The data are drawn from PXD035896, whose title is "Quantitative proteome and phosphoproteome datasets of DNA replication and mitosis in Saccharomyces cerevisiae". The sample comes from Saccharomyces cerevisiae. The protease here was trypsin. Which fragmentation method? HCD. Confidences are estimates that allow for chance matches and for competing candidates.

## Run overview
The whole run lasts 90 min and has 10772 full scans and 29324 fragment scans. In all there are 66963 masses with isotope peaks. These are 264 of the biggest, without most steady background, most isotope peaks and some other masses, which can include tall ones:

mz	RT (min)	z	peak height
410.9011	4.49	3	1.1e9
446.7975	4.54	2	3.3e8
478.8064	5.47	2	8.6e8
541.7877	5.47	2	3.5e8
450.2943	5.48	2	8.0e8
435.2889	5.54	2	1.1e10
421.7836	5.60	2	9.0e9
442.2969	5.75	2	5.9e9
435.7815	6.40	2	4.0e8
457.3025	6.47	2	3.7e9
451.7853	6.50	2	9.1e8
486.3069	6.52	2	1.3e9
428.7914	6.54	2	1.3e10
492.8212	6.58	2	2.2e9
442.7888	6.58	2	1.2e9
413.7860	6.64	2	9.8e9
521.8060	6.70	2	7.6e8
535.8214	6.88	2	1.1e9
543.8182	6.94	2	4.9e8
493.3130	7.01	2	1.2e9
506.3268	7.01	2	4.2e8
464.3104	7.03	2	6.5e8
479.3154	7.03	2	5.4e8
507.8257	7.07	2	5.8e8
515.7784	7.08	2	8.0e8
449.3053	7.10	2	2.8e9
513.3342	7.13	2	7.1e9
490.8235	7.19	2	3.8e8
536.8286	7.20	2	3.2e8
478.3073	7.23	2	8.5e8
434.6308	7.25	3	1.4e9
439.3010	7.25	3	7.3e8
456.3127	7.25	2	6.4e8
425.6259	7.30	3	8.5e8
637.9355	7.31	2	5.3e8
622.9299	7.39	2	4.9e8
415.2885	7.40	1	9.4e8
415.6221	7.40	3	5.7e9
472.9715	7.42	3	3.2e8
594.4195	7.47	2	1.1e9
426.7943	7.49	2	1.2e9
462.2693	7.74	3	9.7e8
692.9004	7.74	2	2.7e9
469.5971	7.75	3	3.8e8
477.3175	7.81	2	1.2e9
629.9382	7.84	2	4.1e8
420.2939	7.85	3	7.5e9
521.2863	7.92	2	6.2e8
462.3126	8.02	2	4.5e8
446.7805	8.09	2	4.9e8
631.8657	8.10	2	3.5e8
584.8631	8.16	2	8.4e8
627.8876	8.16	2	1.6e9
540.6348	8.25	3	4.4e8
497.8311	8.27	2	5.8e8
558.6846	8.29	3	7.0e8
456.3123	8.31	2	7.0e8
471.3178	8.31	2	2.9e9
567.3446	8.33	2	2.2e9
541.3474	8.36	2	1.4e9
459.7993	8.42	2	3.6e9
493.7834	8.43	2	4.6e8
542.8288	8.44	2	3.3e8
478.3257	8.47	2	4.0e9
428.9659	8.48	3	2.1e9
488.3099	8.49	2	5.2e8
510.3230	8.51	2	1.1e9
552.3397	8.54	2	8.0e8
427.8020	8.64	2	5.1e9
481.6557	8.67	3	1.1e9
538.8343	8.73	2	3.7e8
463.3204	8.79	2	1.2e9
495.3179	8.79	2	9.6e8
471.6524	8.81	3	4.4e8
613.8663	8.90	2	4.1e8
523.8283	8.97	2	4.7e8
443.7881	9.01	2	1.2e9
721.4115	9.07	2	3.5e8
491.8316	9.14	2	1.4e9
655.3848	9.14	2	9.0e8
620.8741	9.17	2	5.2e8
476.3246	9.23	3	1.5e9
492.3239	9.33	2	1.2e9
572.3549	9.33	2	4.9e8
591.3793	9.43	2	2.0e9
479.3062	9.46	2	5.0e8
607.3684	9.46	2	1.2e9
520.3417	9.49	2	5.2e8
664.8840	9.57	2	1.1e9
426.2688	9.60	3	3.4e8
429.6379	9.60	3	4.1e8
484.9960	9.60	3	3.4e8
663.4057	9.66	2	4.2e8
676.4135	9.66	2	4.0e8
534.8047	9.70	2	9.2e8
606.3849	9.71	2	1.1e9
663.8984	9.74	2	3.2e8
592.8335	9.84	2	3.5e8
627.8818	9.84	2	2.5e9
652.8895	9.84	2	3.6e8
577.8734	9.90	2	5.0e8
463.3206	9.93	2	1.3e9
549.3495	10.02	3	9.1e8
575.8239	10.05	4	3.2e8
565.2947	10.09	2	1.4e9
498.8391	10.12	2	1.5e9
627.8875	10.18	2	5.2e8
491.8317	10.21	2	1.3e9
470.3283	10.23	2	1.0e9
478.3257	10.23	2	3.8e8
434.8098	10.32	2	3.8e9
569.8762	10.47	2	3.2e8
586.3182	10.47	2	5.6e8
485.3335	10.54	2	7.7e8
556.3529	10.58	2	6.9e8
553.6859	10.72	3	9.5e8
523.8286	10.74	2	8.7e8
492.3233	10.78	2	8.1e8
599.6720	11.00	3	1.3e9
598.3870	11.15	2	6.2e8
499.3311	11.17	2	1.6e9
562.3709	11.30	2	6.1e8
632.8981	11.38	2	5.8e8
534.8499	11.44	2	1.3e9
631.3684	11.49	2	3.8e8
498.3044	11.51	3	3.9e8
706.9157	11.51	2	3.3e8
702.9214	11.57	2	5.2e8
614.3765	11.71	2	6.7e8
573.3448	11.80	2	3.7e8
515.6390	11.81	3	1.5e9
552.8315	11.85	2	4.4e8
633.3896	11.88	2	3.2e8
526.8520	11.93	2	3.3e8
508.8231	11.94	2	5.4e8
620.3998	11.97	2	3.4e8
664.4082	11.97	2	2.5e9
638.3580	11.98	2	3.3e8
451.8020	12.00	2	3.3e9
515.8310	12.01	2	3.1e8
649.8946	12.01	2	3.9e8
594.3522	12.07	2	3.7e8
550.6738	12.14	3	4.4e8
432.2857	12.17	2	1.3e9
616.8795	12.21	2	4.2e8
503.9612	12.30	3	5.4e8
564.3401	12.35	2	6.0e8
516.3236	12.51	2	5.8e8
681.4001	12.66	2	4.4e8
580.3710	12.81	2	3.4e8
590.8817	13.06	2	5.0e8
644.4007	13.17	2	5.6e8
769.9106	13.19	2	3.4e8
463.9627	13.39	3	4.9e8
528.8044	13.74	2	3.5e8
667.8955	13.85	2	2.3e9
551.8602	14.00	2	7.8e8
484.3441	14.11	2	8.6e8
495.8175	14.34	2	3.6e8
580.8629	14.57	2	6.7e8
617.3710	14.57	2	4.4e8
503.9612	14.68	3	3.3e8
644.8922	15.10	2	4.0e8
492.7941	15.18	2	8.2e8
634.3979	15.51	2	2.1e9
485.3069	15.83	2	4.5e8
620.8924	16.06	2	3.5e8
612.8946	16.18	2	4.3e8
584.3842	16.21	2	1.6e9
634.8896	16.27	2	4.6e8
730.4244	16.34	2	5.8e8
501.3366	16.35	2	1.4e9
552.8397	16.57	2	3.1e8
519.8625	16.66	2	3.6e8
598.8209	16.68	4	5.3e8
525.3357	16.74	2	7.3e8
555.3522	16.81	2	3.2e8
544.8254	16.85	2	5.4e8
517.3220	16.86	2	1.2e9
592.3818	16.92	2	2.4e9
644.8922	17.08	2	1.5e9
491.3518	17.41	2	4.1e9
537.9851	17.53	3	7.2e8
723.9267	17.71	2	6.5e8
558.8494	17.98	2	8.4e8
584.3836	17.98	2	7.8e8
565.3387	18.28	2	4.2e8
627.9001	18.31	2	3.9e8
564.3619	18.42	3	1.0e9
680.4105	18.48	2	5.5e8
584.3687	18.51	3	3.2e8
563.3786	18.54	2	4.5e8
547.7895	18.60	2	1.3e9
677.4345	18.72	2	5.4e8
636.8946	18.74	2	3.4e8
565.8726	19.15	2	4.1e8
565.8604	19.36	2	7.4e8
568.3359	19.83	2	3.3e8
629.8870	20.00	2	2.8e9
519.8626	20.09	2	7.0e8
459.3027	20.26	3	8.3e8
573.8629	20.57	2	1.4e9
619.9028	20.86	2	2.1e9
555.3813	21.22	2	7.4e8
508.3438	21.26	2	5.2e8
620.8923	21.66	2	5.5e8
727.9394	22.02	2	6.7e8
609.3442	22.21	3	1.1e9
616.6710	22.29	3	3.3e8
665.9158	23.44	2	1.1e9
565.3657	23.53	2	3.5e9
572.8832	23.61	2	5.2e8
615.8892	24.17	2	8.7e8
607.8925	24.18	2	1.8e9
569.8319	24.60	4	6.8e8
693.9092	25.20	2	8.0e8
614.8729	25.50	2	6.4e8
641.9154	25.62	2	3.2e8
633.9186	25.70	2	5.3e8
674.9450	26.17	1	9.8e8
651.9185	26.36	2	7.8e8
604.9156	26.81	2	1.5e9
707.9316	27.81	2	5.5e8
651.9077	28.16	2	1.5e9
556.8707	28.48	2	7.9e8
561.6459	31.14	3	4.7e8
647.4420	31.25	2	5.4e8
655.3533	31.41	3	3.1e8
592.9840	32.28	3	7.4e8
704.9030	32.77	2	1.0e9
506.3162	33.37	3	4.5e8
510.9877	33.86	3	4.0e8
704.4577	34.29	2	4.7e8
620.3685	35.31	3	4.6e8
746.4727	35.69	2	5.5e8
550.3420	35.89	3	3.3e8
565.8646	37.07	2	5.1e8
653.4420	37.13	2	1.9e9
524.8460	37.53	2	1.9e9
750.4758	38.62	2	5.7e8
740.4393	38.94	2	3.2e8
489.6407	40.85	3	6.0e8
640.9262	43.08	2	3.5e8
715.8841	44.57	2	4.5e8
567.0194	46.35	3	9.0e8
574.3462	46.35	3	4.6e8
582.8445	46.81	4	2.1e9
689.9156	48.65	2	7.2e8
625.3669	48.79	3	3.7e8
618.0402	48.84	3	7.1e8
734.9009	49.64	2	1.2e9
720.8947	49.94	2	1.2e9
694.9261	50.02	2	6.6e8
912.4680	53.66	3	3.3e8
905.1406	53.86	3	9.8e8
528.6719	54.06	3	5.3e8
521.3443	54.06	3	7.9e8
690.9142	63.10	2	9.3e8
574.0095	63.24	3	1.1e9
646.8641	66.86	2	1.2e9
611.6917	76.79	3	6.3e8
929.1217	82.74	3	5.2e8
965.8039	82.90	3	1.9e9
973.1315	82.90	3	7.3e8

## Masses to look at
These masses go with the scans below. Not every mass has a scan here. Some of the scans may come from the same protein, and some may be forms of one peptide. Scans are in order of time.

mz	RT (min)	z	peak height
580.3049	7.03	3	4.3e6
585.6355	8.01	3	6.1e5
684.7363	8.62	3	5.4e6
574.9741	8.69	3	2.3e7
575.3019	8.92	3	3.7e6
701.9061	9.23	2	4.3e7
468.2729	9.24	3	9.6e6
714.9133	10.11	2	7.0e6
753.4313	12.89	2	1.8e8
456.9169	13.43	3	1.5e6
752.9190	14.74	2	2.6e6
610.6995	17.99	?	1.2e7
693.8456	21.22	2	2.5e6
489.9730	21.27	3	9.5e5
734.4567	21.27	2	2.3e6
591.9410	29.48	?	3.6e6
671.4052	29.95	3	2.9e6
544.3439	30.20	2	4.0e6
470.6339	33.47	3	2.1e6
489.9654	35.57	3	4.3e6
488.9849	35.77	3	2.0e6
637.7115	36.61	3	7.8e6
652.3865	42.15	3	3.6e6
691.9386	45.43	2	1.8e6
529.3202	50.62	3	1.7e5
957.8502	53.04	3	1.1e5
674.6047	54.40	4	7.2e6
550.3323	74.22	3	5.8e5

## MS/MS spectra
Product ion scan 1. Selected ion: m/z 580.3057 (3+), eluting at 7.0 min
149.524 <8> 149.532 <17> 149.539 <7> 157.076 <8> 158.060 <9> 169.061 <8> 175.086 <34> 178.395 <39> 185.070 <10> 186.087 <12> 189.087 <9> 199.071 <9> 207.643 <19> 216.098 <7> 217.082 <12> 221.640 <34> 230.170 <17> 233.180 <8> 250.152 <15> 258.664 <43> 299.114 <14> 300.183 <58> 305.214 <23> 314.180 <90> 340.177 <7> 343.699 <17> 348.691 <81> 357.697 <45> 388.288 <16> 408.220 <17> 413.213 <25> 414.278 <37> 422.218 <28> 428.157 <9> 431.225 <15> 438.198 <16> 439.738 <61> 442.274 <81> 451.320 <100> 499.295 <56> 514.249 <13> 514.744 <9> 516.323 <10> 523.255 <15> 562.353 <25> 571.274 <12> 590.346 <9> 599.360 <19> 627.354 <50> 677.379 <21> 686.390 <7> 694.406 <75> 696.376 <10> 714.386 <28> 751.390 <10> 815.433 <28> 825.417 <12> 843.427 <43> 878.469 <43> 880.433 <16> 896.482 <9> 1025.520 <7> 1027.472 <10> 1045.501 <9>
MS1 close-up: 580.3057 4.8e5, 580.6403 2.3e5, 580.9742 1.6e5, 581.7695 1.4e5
Peak assignments: {"int(GQ)": 186.087, "int(SE-CO)": 189.087, "int(SE-H2O)": 199.071, "int(QS)": 216.098, "int(SE)": 217.082, "b1++": 221.640, "b2++": 250.152, "cleaved tag": 305.214, "b3++": 314.180, "b4-H2O++": 348.691, "b4++": 357.697, "b5-H2O++": 413.213, "a1": 414.278, "b5++": 422.218, "y4-H2O++": 439.738, "b1": 442.274, "y1": 451.320, "b2": 499.295, "b6-H2O++": 514.249, "b6-NH3++": 514.744, "b6++": 523.255, "y2-H2O": 562.353, "b7-H2O++": 571.274, "a3": 599.360, "b3": 627.354, "y3-NH3": 677.379, "a4": 686.390, "y3": 694.406, "b4-H2O": 696.376, "b4": 714.386, "a5": 815.433, "b5-H2O": 825.417, "b5": 843.427, "y4-H2O": 878.469, "y4": 896.482, "y5": 1025.520, "b6": 1045.501}
Sequence: (+304.21)-HGQSEW(+15.99)NEK(+304.21) [0.90]
Protein: Phosphoglycerate mutase 1 (GPM1, P00950)

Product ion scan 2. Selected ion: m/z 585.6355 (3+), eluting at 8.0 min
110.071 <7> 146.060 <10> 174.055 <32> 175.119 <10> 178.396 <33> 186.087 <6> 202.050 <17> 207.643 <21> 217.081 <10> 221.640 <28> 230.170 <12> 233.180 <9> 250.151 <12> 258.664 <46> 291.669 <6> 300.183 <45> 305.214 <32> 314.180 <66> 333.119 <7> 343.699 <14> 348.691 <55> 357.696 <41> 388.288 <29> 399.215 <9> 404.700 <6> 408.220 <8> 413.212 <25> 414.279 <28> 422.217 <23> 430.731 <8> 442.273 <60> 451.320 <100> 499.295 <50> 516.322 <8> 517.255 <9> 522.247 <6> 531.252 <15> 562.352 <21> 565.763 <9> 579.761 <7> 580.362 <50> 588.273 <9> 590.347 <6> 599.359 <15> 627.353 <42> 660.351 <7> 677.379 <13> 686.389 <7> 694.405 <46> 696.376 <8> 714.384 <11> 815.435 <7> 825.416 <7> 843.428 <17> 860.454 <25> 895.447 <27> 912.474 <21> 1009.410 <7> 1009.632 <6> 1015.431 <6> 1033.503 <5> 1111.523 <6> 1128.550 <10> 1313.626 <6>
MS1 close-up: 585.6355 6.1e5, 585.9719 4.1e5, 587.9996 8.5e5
Relative to scan 1, this peptide measures about 15.99 Da heavier. Recurring here: scan 1's b3, b3++, b4, b4++, b5, b5++, y1 and y3. Shifted by that mass, divided by the ion's charge: that scan's b6++ to 531.252, y4 to 912.474.
Peak assignments: {"imm. H": 110.071, "int(GQ)": 186.087, "int(SE)": 217.081, "b1++": 221.640, "b2++": 250.151, "cleaved tag": 305.214, "b3++": 314.180, "int(W(+31.99)N)": 333.119, "b4-H2O++": 348.691, "b4++": 357.696, "b5-H2O++": 413.212, "a1": 414.279, "b5++": 422.217, "b1": 442.273, "y1": 451.320, "b2": 499.295, "b6-H2O++": 522.247, "b6++": 531.252, "y2-H2O": 562.352, "b7-NH3++": 579.761, "y2": 580.362, "b7++": 588.273, "a3": 599.359, "b3": 627.353, "y3-NH3": 677.379, "a4": 686.389, "y3": 694.405, "b4-H2O": 696.376, "b4": 714.384, "a5": 815.435, "b5-H2O": 825.416, "b5": 843.428, "y4-NH3": 895.447, "y4": 912.474, "y6-NH3": 1111.523, "y6": 1128.550, "y8": 1313.626}
Sequence: (+304.21)-HGQSEW(+31.99)NEK(+304.21) [0.90]
Protein: Phosphoglycerate mutase 1 (GPM1, P00950)

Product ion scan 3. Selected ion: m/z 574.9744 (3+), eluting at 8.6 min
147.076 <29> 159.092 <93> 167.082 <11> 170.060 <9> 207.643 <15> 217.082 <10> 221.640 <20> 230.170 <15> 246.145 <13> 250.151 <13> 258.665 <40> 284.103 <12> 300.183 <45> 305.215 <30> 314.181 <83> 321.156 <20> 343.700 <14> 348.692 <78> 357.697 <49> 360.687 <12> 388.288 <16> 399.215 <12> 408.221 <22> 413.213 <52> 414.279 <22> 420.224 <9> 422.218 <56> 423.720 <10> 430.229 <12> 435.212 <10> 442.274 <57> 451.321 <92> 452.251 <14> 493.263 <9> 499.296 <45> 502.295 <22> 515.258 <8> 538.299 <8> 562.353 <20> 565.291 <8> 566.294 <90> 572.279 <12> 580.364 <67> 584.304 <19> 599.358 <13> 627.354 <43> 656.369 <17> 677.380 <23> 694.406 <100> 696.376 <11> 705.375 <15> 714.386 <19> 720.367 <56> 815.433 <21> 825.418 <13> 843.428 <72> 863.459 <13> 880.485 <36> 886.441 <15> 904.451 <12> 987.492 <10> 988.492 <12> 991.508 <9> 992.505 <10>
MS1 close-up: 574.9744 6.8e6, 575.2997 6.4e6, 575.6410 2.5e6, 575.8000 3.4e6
Against scan 1, this peptide measures about 15.99 Da lighter. Recurring here: scan 1's b3, b3++, b4, b4++, b5, b5++, y1 and y3. Moved by the same mass, divided by the ion's charge: scan 1's b6++ to 515.258, y4 to 880.485.
Peak assignments: {"imm. W": 159.092, "int(SE)": 217.082, "b1++": 221.640, "b2++": 250.151, "cleaved tag": 305.215, "b3++": 314.181, "b4-H2O++": 348.692, "b4++": 357.697, "b5-H2O++": 413.213, "a1": 414.279, "b5++": 422.218, "b1": 442.274, "y1": 451.321, "b2": 499.296, "b6++": 515.258, "y2-H2O": 562.353, "b7++": 572.279, "y2": 580.364, "a3": 599.358, "b3": 627.354, "y3-NH3": 677.380, "y3": 694.406, "b4-H2O": 696.376, "b4": 714.386, "a5": 815.433, "b5-H2O": 825.418, "b5": 843.428, "y4-NH3": 863.459, "y4": 880.485, "y5-NH3": 992.505}
Sequence: (+304.21)-HGQSEWNEK(+304.21) [0.99]
Protein: Phosphoglycerate mutase 1 (GPM1, P00950)

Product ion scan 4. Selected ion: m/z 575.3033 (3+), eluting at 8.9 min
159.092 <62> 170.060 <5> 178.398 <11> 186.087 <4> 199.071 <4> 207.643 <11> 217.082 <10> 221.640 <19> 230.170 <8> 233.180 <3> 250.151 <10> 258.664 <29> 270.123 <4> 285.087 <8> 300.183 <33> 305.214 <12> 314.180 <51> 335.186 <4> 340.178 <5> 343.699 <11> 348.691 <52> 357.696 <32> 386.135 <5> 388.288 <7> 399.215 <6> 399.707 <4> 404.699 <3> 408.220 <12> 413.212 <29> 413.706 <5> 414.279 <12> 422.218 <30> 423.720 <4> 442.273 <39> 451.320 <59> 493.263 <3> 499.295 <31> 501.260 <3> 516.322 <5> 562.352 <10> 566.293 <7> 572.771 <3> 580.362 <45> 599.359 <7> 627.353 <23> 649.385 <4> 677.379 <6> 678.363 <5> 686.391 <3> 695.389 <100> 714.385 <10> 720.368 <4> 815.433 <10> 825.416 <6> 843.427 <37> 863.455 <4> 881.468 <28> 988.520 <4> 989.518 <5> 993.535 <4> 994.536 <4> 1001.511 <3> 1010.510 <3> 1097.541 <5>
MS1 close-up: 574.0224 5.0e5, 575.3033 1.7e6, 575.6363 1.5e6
Relative to scan 3, the neutral mass is about 0.99 Da heavier. Shared peaks include that scan's b3, b3++, b4, b4++, b5, b5++, y1 and y2. Shifted by that mass, divided by the ion's charge: scan 3's b7++ to 572.771, y3 to 695.389, y4 to 881.468.
Peak assignments: {"imm. W": 159.092, "int(GQ)": 186.087, "int(SE-H2O)": 199.071, "int(SE)": 217.082, "b1++": 221.640, "b2++": 250.151, "cleaved tag": 305.214, "b3++": 314.180, "b4-H2O++": 348.691, "b4++": 357.696, "b5-H2O++": 413.212, "b5-NH3++": 413.706, "a1": 414.279, "b5++": 422.218, "b1": 442.273, "y1": 451.320, "b2": 499.295, "y2-H2O": 562.352, "b7++": 572.771, "y2": 580.362, "a3": 599.359, "b3": 627.353, "y3-H2O": 677.379, "y3-NH3": 678.363, "a4": 686.391, "y3": 695.389, "b4": 714.385, "a5": 815.433, "b5-H2O": 825.416, "b5": 843.427, "y4-H2O": 863.455, "y4": 881.468, "y5": 1010.510, "y6": 1097.541}
Sequence: (+304.21)-HGQSEWN(+0.98)EK(+304.21) [0.99]
Protein: Phosphoglycerate mutase 1 (GPM1, P00950)

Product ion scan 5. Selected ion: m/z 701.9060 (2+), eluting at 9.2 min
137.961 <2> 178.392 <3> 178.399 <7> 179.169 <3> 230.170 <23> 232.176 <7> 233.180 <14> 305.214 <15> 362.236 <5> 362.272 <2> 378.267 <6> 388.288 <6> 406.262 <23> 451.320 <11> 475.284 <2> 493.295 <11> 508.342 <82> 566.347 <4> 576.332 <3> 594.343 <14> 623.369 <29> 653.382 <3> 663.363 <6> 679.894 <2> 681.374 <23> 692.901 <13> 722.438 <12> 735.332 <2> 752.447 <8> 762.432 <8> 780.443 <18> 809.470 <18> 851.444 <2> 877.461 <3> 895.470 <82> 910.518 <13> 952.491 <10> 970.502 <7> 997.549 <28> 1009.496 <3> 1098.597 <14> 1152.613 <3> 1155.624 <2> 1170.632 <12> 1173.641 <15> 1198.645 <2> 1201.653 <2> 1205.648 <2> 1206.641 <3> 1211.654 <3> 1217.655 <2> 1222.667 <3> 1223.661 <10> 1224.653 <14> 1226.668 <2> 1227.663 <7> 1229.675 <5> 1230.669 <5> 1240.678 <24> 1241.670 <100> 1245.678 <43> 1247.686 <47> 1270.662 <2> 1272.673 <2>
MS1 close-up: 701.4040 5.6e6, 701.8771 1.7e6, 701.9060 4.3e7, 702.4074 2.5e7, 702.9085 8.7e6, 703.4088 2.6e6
Peak assignments: {"cleaved tag": 305.214, "a1": 378.267, "b1": 406.262, "y1": 451.320, "b2-H2O": 475.284, "b2": 493.295, "y2": 508.342, "a3": 566.347, "b3-H2O": 576.332, "b3": 594.343, "y3": 623.369, "a4": 653.382, "b4-H2O": 663.363, "b4": 681.374, "precursor-H2O++": 692.901, "y4": 722.438, "a5": 752.447, "b5-H2O": 762.432, "b5": 780.443, "y5": 809.470, "b6-H2O": 877.461, "b6": 895.470, "y6": 910.518, "b7": 952.491, "y7": 997.549}
Sequence: (+304.21)-TSTSVDGK(+304.21) [0.99]
Protein: Histone H2B.2 (HTB2, P02294)

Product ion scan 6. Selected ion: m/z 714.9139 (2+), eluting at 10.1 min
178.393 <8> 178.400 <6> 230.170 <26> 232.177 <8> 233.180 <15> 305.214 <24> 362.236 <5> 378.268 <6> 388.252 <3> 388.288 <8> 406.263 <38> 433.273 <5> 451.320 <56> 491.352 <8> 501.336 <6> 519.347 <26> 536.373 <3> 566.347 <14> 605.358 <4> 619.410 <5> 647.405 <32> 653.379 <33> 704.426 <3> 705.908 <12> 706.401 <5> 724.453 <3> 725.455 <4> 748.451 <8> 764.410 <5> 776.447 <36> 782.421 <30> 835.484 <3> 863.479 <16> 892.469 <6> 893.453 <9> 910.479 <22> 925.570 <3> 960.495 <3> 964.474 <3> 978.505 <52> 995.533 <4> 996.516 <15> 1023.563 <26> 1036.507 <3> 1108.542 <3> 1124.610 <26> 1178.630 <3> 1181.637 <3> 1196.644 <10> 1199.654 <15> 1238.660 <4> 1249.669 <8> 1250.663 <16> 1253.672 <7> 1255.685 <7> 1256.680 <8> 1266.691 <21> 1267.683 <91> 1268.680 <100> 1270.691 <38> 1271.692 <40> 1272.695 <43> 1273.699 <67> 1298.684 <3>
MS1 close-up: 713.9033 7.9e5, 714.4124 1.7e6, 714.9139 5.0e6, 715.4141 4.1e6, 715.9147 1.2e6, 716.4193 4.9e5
Peak assignments: {"cleaved tag": 305.214, "a1": 378.268, "b1": 406.263, "y1": 451.320, "a2": 491.352, "b2-H2O": 501.336, "b2": 519.347, "y2": 566.347, "a3": 619.410, "b3": 647.405, "y3": 653.379, "precursor-H2O++": 705.908, "precursor-NH3++": 706.401, "a4": 748.451, "y4-H2O": 764.410, "b4": 776.447, "y4": 782.421, "a5": 835.484, "b5": 863.479, "y5-H2O": 892.469, "y5-NH3": 893.453, "y5": 910.479, "b6-H2O": 960.495, "b6": 978.505, "y6": 1023.563}
Sequence: (+304.21)-TLQESDK(+304.21) [0.99]
Protein: Cystathionine gamma-lyase (CYS3, P31373)

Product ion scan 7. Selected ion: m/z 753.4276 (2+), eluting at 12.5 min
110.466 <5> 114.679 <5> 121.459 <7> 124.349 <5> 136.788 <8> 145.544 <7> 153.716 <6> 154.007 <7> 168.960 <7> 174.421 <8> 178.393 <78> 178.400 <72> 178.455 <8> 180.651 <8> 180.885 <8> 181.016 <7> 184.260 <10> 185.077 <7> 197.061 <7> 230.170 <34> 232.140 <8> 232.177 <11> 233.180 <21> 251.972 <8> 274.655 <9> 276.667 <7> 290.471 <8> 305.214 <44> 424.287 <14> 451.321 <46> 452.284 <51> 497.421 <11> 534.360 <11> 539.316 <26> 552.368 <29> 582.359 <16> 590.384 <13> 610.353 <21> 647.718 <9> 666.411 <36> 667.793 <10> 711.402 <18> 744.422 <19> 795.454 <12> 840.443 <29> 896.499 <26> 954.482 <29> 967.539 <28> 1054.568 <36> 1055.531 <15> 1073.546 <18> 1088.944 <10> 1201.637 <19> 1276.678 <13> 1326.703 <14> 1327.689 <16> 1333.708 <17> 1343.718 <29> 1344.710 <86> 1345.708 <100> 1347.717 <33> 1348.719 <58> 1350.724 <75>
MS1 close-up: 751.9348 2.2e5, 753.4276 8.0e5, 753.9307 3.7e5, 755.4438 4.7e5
Peak assignments: {"cleaved tag": 305.214, "a1": 424.287, "y1": 451.321, "b1": 452.284, "y2-H2O": 534.360, "b2": 539.316, "y2": 552.368, "a3": 582.359, "b3": 610.353, "y3": 666.411, "b4": 711.402, "precursor-H2O++": 744.422, "y4": 795.454, "b5": 840.443, "y5": 896.499, "b6": 954.482, "y6": 967.539, "y7": 1054.568, "b7": 1055.531}
Sequence: (+304.21)-FSATENTK(+304.21) [0.99]
Protein: Heat shock transcription factor (HSF1, P10961)

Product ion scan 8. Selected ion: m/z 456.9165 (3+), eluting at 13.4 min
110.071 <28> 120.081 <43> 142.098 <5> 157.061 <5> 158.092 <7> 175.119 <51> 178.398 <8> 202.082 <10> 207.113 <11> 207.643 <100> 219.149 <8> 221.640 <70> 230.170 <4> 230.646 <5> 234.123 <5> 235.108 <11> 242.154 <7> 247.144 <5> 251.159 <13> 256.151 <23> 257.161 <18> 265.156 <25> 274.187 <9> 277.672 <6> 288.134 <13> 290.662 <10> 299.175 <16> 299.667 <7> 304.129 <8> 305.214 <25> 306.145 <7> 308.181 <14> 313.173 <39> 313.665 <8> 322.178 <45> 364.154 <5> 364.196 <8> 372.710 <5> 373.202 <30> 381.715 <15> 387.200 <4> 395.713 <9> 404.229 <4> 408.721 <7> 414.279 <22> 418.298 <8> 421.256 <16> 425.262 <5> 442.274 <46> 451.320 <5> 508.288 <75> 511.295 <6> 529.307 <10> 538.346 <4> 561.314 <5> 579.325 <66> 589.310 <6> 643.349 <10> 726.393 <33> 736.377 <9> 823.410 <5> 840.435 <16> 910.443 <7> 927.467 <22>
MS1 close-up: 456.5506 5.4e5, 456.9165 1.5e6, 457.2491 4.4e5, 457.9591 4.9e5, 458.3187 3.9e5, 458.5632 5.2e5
Peak assignments: {"imm. H": 110.071, "imm. F": 120.081, "y1-NH3": 158.092, "y1": 175.119, "int(SN)": 202.082, "int(SF-CO)": 207.113, "int(FV-CO)": 219.149, "b1++": 221.640, "int(SF)": 235.108, "int(FV)": 247.144, "b2-H2O++": 256.151, "y2-NH3": 257.161, "b2++": 265.156, "y2": 274.187, "int(FAS-H2O)": 288.134, "cleaved tag": 305.214, "int(FAS)": 306.145, "b3-H2O++": 313.173, "b3-NH3++": 313.665, "b3++": 322.178, "b4-NH3++": 387.200, "b4++": 395.713, "y3-NH3": 404.229, "a1": 414.279, "y3": 421.256, "b1": 442.274, "y4": 508.288, "b2-H2O": 511.295, "b2": 529.307, "y5-H2O": 561.314, "y5": 579.325, "b3": 643.349, "y6": 726.393, "y7-NH3": 823.410, "y7": 840.435, "y8-NH3": 910.443, "y8": 927.467}
Sequence: (+304.21)-HSNFASFVR [0.99]
Protein: Heat shock transcription factor (HSF1, P10961) (or a close relative)

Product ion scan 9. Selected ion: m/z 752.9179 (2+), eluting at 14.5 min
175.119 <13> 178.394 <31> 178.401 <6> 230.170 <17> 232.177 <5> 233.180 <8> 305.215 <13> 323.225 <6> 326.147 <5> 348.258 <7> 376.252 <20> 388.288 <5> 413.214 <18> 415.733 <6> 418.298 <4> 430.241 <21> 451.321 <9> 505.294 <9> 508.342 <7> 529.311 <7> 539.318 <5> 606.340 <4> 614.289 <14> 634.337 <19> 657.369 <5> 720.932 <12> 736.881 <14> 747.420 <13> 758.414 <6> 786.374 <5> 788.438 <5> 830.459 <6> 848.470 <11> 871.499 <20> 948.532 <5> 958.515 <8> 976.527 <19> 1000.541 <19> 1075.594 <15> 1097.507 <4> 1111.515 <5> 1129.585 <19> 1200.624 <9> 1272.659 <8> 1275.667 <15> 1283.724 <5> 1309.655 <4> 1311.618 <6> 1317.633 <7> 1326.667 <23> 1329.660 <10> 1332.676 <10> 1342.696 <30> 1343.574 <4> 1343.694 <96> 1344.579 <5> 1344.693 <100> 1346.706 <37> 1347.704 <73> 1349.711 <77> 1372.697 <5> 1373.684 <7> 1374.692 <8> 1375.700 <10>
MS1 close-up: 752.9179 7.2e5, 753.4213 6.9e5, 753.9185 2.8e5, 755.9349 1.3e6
Peak assignments: {"y1": 175.119, "cleaved tag": 305.215, "a1": 348.258, "b1": 376.252, "y4-NH3": 413.214, "y4": 430.241, "b2": 505.294, "y5": 529.311, "a3": 606.340, "b3": 634.337, "y6": 657.369, "b4": 747.420, "y7": 758.414, "b5-H2O": 830.459, "b5": 848.470, "y8": 871.499, "a6": 948.532, "b6-H2O": 958.515, "b6": 976.527, "y9": 1000.541, "b7": 1075.594, "y10": 1129.585}
Sequence: (+304.21)-AEELTQVPSAR [0.99]
Protein: Ubiquitin carboxyl-terminal hydrolase 6 (UBP6, P43593)

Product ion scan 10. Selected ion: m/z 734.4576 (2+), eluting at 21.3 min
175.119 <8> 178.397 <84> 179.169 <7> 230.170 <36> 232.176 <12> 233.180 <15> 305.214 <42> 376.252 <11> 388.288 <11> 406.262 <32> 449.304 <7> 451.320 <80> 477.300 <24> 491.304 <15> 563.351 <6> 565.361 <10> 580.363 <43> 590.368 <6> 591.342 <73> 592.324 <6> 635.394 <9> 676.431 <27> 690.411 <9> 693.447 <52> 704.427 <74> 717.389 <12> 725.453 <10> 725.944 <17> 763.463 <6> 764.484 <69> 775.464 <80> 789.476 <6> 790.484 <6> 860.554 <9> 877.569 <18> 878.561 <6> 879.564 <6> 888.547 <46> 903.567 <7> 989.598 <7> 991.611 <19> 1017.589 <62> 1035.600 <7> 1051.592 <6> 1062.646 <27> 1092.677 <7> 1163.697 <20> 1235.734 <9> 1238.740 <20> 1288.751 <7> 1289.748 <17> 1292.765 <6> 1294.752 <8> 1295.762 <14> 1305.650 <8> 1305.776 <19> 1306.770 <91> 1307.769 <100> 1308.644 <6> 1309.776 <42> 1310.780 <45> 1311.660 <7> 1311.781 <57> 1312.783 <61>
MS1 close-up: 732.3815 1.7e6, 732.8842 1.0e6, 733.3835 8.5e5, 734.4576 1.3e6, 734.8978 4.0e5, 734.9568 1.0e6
Peak assignments: {"cleaved tag": 305.214, "b1": 406.262, "a2": 449.304, "y1": 451.320, "b2": 477.300, "a3": 563.351, "y2": 580.363, "b3": 591.342, "a4": 676.431, "y3": 693.447, "b4": 704.427, "precursor-H2O++": 725.453, "precursor-NH3++": 725.944, "y4": 764.484, "b5": 775.464, "a6": 860.554, "y5": 877.569, "b6": 888.547, "a7": 989.598, "y6": 991.611, "b7": 1017.589, "y7": 1062.646}
Sequence: (+304.21)-TANIALEK(+304.21) [0.99]
Protein: Phosphoglycerate mutase 1 (GPM1, P00950)

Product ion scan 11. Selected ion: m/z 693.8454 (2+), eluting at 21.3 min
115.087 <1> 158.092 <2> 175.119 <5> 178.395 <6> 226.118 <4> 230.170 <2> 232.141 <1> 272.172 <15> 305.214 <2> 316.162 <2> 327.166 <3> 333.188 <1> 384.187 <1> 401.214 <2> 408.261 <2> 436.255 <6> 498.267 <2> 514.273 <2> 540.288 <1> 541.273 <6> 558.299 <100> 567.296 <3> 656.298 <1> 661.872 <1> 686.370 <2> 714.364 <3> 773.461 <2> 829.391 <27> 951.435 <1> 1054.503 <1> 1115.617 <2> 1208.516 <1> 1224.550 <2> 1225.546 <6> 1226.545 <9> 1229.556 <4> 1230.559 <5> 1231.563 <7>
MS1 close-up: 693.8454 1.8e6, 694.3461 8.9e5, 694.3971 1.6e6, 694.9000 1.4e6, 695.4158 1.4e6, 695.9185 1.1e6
Peak assignments: {"y1-NH3": 158.092, "y1": 175.119, "int(PQ)": 226.118, "y2": 232.141, "cleaved tag": 305.214, "y3-NH3": 316.162, "int(PQT)": 327.166, "y3": 333.188, "int(PQTG)": 384.187, "a1": 408.261, "b1": 436.255, "y5-H2O": 540.288, "y5-NH3": 541.273, "y5": 558.299, "b2": 567.296, "y6-NH3": 656.298, "a3": 686.370, "b3": 714.364, "b4": 829.391, "y8": 951.435, "b6": 1054.503}
Sequence: (+304.21)-MMFDPQTGR [0.99]
Protein: mRNA 3'-end-processing protein RNA15 (RNA15, P25299)

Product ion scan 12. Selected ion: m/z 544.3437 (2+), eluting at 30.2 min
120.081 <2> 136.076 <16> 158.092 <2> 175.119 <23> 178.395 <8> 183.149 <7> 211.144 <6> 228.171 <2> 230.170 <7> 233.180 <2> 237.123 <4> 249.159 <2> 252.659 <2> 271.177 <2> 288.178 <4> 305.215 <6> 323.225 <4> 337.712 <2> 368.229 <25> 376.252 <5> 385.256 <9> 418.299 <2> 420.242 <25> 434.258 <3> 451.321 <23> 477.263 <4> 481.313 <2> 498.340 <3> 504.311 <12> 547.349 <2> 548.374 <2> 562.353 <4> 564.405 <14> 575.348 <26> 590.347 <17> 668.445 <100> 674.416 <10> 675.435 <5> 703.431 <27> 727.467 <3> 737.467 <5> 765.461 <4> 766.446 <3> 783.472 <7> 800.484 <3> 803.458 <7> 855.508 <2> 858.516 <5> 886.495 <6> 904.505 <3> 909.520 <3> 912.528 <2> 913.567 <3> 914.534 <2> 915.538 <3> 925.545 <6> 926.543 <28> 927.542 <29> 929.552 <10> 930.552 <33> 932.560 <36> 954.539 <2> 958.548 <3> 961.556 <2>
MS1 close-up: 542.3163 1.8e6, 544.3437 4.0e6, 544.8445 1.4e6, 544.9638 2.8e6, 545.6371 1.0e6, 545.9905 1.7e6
Peak assignments: {"y1-NH3": 158.092, "y1": 175.119, "y2-NH3": 271.177, "cleaved tag": 305.215, "y3-NH3": 368.229, "y3": 385.256, "b1": 420.242, "b2": 477.263, "y4-NH3": 481.313, "y4": 498.340, "a3": 562.353, "b3": 590.347, "y6": 668.445, "a4": 675.435, "b4": 703.431, "b5": 800.484, "b6": 913.567}
Sequence: (+304.21)-DGLLPLR [0.45]; or (+304.21)-DGLPLLR [0.30]; or anything else [0.25]
The peaks leave doubt about the order of one residue pair.

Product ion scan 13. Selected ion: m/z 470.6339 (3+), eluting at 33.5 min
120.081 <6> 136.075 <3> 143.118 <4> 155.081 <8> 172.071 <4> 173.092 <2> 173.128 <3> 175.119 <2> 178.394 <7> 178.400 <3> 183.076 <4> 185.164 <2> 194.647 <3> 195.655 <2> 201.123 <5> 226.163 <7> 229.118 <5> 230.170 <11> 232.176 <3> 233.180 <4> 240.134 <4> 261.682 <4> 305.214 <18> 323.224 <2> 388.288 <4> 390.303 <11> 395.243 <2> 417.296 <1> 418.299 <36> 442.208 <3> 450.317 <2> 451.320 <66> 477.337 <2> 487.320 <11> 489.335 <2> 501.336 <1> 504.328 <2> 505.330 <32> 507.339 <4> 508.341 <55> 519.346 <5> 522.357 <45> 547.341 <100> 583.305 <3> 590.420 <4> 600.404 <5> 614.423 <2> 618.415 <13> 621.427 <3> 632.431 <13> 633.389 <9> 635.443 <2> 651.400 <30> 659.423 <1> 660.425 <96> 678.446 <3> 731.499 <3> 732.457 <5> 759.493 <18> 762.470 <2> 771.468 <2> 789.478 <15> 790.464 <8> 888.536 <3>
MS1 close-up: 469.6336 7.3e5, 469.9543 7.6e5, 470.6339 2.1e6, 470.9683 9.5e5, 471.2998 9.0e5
Peak assignments: {"int(VE-CO)": 201.123, "y1++": 226.163, "int(VE)": 229.118, "y2++": 261.682, "cleaved tag": 305.214, "a1": 390.303, "b1": 418.299, "y1": 451.320, "y2-NH3": 505.330, "a2": 519.346, "y2": 522.357, "b2": 547.341, "a3": 632.431, "y3-H2O": 633.389, "y3": 651.400, "b3": 660.425, "a4": 731.499, "y4-H2O": 732.457, "b4": 759.493, "b5": 888.536}
Sequence: (+304.21)-IELVEAK(+304.21) [0.80]; or anything else [0.20]
Protein: Uncharacterized hydrolase YOR131C (YOR131C, Q12486), if the peptide is right

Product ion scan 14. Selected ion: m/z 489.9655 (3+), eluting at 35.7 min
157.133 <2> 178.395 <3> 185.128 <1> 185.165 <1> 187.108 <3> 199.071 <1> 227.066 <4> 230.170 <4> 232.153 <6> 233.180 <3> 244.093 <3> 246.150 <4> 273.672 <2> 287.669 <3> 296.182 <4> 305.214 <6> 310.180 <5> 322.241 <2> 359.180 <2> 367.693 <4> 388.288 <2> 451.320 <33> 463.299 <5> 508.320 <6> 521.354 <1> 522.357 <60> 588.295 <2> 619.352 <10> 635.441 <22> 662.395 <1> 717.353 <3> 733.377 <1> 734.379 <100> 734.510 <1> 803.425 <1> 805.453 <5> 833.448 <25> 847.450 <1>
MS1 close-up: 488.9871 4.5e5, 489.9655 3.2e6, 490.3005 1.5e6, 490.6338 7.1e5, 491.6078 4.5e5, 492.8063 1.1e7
Peak assignments: {"int(IA-CO)": 157.133, "int(IA)": 185.128, "int(QD)": 244.093, "cleaved tag": 305.214, "y1": 451.320, "a1": 463.299, "y2": 522.357, "b2": 619.352, "y3": 635.441, "b3-NH3": 717.353, "b3": 734.379, "y4": 734.510, "a4": 805.453, "b4": 833.448}
Sequence: (+304.21)-WQDVIAK(+304.21) [0.99]
Protein: Phosphoglycerate mutase 1 (GPM1, P00950)

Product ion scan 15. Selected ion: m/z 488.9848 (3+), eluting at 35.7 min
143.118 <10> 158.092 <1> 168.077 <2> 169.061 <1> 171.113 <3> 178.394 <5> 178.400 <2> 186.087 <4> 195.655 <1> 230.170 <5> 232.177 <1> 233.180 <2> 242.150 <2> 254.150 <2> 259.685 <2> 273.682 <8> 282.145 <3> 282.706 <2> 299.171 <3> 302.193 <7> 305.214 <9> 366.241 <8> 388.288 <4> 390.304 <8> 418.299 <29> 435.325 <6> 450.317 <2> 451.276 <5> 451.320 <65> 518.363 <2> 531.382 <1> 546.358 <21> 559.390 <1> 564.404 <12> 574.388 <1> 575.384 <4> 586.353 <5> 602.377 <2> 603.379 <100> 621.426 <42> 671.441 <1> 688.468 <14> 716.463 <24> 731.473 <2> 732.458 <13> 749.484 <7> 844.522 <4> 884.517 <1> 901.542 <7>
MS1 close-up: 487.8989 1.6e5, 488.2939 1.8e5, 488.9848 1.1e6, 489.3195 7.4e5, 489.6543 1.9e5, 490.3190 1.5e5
Peak assignments: {"int(GL-CO)": 143.118, "int(QG-CO)": 158.092, "int(GL)": 171.113, "int(QG)": 186.087, "int(LQ)": 242.150, "y2++": 282.706, "int(QGL)": 299.171, "cleaved tag": 305.214, "a1": 390.304, "b1": 418.299, "y1": 451.320, "a2": 518.363, "b2": 546.358, "y2": 564.404, "a3": 575.384, "b3-NH3": 586.353, "b3": 603.379, "y3": 621.426, "a4": 688.468, "b4": 716.463, "y4-H2O": 731.473, "y4-NH3": 732.458, "y4": 749.484, "b5": 844.522, "b6-NH3": 884.517, "b6": 901.542}
Sequence: (+304.21)-LQGLQGLK(+304.21) [0.99]
Protein: Uncharacterized hydrolase YOR131C (YOR131C, Q12486)

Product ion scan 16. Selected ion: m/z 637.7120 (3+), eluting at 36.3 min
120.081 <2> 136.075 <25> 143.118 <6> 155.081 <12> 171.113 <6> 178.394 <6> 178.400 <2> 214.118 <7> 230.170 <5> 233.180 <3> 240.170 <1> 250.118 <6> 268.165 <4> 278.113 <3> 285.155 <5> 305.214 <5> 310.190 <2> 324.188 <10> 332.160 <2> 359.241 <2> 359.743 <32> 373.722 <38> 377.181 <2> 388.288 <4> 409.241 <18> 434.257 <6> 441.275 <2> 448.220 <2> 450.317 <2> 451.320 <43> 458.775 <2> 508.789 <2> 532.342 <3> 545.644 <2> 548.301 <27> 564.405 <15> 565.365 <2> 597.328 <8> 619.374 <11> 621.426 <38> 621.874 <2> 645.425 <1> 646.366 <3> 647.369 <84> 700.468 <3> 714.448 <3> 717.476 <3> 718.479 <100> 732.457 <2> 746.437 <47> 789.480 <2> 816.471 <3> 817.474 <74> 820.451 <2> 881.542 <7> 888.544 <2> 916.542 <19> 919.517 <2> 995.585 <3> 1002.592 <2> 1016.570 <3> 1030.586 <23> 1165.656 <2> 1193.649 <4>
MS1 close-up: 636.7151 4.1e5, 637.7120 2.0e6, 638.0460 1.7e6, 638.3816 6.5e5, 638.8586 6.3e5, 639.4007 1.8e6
Peak assignments: {"imm. Y": 136.075, "int(VA-CO)": 143.118, "int(PG)": 155.081, "int(VA)": 171.113, "int(NV)": 214.118, "int(NY-CO)": 250.118, "int(PGL)": 268.165, "int(NY)": 278.113, "int(AVN)": 285.155, "cleaved tag": 305.214, "y4++": 359.743, "int(VNY)": 377.181, "b1": 434.257, "y5++": 441.275, "int(AVNY)": 448.220, "y1": 451.320, "b2": 548.301, "y2": 564.405, "a3": 619.374, "y3": 621.426, "b3": 647.369, "y4-H2O": 700.468, "y4": 718.479, "b4": 746.437, "a5": 789.480, "b5": 817.474, "y5": 881.542, "a6": 888.544, "b6": 916.542, "y6": 995.585, "a7": 1002.592, "b7": 1030.586, "a8": 1165.656, "b8": 1193.649}
Sequence: (+304.21)-ENVVAVNYPGLK(+304.21) [0.99]
Protein: Cystathionine gamma-lyase (CYS3, P31373)

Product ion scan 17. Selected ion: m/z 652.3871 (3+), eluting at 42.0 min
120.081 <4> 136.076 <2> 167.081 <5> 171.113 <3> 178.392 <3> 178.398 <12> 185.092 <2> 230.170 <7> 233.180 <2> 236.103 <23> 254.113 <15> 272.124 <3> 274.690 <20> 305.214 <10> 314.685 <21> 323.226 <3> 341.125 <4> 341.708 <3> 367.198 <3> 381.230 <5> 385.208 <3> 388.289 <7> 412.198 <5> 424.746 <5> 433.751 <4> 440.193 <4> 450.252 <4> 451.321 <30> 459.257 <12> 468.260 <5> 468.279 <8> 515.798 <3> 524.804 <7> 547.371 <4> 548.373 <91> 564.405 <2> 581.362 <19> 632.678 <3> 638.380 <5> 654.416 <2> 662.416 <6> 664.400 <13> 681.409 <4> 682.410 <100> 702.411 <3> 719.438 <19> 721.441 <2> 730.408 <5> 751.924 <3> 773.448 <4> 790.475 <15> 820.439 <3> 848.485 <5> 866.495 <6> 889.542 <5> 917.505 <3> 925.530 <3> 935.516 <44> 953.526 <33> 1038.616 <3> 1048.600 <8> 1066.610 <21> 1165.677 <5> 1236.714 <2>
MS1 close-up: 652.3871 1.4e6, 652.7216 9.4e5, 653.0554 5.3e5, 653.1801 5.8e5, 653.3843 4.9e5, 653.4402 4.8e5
Peak assignments: {"imm. Y": 136.076, "int(PS-H2O)": 167.081, "int(VA)": 171.113, "int(PS)": 185.092, "int(PSS-H2O)": 254.113, "int(PSS)": 272.124, "y2++": 274.690, "cleaved tag": 305.214, "int(PSSL)": 385.208, "y1": 451.321, "b1": 468.279, "y2": 548.373, "b2": 581.362, "a3": 654.416, "y3": 662.416, "b3-H2O": 664.400, "b3": 682.410, "y4-NH3": 702.411, "y4": 719.438, "y5-NH3": 773.448, "y5": 790.475, "b5-H2O": 848.485, "b5": 866.495, "y6": 889.542, "a6": 925.530, "b6-H2O": 935.516, "b6": 953.526, "a7": 1038.616, "b7-H2O": 1048.600, "b7": 1066.610, "b8": 1165.677, "b9": 1236.714}
Sequence: (+304.21)-YLTPSSLVAGNPK(+304.21) [0.99]
Protein: Fimbrin (SAC6, P32599)

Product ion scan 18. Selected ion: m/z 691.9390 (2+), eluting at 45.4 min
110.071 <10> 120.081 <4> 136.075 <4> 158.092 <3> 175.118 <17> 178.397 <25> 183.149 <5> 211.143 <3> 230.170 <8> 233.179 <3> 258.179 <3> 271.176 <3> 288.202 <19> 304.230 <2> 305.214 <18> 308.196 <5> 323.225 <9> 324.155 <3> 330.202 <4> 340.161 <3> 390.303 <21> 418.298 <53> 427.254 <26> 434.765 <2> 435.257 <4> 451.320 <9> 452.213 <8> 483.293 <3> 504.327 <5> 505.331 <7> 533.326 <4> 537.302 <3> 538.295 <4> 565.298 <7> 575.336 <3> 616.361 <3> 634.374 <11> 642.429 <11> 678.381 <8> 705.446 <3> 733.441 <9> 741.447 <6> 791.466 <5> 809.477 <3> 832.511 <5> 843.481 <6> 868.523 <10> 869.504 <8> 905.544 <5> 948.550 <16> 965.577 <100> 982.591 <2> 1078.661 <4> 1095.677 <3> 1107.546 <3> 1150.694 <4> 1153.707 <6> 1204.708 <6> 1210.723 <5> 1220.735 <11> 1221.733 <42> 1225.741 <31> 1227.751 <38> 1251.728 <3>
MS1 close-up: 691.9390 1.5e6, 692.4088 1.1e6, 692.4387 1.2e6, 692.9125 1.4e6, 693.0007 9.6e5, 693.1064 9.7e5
Peak assignments: {"y1-NH3": 158.092, "y1": 175.118, "y2-NH3": 271.176, "y2": 288.202, "cleaved tag": 305.214, "int(PPE)": 324.155, "a1": 390.303, "b1": 418.298, "y7++": 434.765, "int(PPEQ)": 452.213, "y8++": 483.293, "int(PPEQI)": 565.298, "y5": 642.429, "int(PPEQIL)": 678.381, "b4": 741.447, "y7": 868.523, "b5": 869.504, "y8-NH3": 948.550, "y8": 965.577, "b6": 982.591, "b7": 1095.677}
Sequence: (+304.21)-LPPEQILLR [0.99]
Protein: Fimbrin (SAC6, P32599)

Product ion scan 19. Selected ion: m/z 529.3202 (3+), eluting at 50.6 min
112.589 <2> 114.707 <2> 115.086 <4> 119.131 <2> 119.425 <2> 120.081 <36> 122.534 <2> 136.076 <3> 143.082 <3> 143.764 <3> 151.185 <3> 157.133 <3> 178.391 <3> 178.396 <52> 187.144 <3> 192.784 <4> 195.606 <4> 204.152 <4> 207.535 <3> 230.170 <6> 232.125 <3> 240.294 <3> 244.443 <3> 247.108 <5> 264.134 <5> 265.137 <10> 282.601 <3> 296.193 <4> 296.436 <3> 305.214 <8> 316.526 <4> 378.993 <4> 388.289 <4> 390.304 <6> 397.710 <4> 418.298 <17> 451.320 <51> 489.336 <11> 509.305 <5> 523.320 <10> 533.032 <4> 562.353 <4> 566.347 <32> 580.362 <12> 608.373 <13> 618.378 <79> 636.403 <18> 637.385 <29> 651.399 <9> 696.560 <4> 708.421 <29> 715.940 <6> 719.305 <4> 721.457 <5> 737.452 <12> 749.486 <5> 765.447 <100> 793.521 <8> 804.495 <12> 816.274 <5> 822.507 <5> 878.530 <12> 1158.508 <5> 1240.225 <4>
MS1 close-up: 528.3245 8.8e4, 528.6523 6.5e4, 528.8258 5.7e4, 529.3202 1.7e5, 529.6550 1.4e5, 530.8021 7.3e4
Peak assignments: {"int(AA-CO)": 115.086, "imm. F": 120.081, "int(AA)": 143.082, "cleaved tag": 305.214, "a1": 390.304, "b1": 418.298, "y1": 451.320, "b2": 489.336, "precursor-H2O+++": 523.320, "y2": 566.347, "b3": 618.378, "y3": 637.385, "y4": 708.421, "a4": 737.452, "b4": 765.447, "b5": 878.530}
Sequence: (+304.21)-IAEFLAADK(+304.21) [0.99]
Protein: Cystathionine gamma-lyase (CYS3, P31373)

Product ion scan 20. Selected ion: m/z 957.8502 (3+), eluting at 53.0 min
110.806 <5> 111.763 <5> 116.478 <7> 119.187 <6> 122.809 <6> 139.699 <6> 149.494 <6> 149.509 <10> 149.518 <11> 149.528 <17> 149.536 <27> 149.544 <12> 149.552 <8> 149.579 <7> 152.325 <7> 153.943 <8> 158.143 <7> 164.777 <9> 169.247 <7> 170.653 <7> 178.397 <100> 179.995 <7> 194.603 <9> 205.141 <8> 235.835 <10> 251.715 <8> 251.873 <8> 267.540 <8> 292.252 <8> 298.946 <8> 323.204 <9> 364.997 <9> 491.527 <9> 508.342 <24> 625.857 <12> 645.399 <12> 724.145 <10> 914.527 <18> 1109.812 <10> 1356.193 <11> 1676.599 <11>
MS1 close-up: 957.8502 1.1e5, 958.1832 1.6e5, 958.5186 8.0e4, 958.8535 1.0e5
Peak assignments: nothing assigned
Sequence: none found

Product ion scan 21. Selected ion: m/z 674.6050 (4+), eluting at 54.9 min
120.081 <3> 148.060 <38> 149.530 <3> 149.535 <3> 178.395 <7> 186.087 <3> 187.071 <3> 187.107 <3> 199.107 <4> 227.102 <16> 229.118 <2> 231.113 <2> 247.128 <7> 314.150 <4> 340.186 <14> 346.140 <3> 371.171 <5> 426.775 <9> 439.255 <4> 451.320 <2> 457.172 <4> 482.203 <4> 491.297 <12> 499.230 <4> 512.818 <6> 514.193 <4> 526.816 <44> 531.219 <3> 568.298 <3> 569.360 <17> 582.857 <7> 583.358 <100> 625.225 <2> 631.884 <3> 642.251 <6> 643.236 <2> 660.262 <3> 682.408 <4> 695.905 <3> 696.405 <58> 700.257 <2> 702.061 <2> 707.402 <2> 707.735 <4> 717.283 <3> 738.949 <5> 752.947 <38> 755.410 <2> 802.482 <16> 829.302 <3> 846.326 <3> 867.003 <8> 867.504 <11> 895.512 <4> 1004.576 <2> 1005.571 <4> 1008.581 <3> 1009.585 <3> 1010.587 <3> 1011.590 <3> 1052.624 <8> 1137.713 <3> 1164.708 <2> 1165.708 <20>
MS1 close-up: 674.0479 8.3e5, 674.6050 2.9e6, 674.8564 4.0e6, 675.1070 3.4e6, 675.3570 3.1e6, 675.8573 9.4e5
Peak assignments: nothing assigned
Sequence: no confident match

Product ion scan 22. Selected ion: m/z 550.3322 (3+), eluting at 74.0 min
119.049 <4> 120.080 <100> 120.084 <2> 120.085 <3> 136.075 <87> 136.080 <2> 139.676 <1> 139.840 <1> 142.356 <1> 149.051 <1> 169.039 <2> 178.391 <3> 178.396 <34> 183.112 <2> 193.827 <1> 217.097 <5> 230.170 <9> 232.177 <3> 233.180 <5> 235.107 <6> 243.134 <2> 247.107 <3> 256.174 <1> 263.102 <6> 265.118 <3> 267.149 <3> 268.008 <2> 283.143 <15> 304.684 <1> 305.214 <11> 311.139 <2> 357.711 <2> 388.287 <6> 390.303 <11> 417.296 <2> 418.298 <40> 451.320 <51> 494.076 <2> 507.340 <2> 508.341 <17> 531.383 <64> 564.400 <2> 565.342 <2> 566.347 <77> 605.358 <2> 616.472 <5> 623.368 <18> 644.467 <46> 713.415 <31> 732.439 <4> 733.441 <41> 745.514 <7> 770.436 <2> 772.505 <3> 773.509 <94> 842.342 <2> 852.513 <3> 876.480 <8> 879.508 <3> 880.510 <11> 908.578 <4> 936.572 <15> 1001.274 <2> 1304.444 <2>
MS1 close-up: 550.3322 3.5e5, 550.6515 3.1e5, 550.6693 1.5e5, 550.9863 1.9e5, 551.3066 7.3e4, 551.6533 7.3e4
Peak assignments: {"imm. F": 120.080, "imm. Y": 136.075, "int(FD-CO)": 235.107, "int(LE)": 243.134, "int(FD)": 263.102, "int(YF-CO)": 283.143, "cleaved tag": 305.214, "int(YF)": 311.139, "a1": 390.303, "b1": 418.298, "y1": 451.320, "b2": 531.383, "y2": 566.347, "a3": 616.472, "b3": 644.467, "y3": 713.415, "a4": 745.514, "b4": 773.509, "y4": 876.480, "a5": 908.578, "b5": 936.572}
Sequence: (+304.21)-ILLEYFDK(+304.21) [0.99]
Protein: AP-3 complex subunit mu (APM3, P38153)

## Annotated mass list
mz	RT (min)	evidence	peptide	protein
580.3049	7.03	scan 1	(+304.21)-HGQSEW(+15.99)NEK(+304.21)	GPM1
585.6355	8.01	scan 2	(+304.21)-HGQSEW(+31.99)NEK(+304.21)	GPM1
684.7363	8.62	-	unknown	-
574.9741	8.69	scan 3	(+304.21)-HGQSEWNEK(+304.21)	GPM1
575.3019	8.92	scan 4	(+304.21)-HGQSEWN(+0.98)EK(+304.21)	GPM1
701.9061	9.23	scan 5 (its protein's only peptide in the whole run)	(+304.21)-TSTSVDGK(+304.21)	HTB2 (rests on one peptide)
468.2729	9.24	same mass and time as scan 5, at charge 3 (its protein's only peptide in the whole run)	(+304.21)-TSTSVDGK(+304.21)	HTB2 (rests on one peptide)
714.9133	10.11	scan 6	(+304.21)-TLQESDK(+304.21)	CYS3
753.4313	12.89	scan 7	(+304.21)-FSATENTK(+304.21)	HSF1
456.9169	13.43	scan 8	(+304.21)-HSNFASFVR	HSF1 (or a close relative)
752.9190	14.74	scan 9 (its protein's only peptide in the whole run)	(+304.21)-AEELTQVPSAR	UBP6 (rests on one peptide)
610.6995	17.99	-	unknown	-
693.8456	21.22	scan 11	(+304.21)-MMFDPQTGR	RNA15
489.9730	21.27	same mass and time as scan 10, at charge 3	(+304.21)-TANIALEK(+304.21)	GPM1
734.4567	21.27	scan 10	(+304.21)-TANIALEK(+304.21)	GPM1
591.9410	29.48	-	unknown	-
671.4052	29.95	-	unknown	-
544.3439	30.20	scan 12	(+304.21)-DGLLPLR (only a guess)	-
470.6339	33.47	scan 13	(+304.21)-IELVEAK(+304.21) (uncertain)	YOR131C, if the peptide is right
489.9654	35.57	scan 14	(+304.21)-WQDVIAK(+304.21)	GPM1
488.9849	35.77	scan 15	(+304.21)-LQGLQGLK(+304.21)	YOR131C
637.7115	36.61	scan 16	(+304.21)-ENVVAVNYPGLK(+304.21)	CYS3
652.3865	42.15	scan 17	(+304.21)-YLTPSSLVAGNPK(+304.21)	SAC6
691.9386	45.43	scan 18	(+304.21)-LPPEQILLR	SAC6
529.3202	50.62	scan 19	(+304.21)-IAEFLAADK(+304.21)	CYS3
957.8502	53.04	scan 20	unknown	-
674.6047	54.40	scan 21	unknown	-
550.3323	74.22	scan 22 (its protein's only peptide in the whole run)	(+304.21)-ILLEYFDK(+304.21)	APM3 (rests on one peptide)

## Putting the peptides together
- Scans 1, 2, 3, 4, 10 and 14: 3 peptides of Phosphoglycerate mutase 1 (GPM1, P00950). These scans cover residues 9-17, 64-71 and 163-169 of its 247 residues.
- Scans 6, 16 and 19: 3 peptides of Cystathionine gamma-lyase (CYS3, P31373). These scans cover residues 2-8 and 268-288 of its 394 residues.
- Scans 7 and 8: 2 peptides of Heat shock transcription factor (HSF1, P10961). These scans cover residues 220-228 and 769-776 of its 833 residues. 1 of the peptides could also come from a close relative.
- Scans 17 and 18: 2 peptides of Fimbrin (SAC6, P32599). These scans cover residues 287-295 and 364-376 of its 642 residues.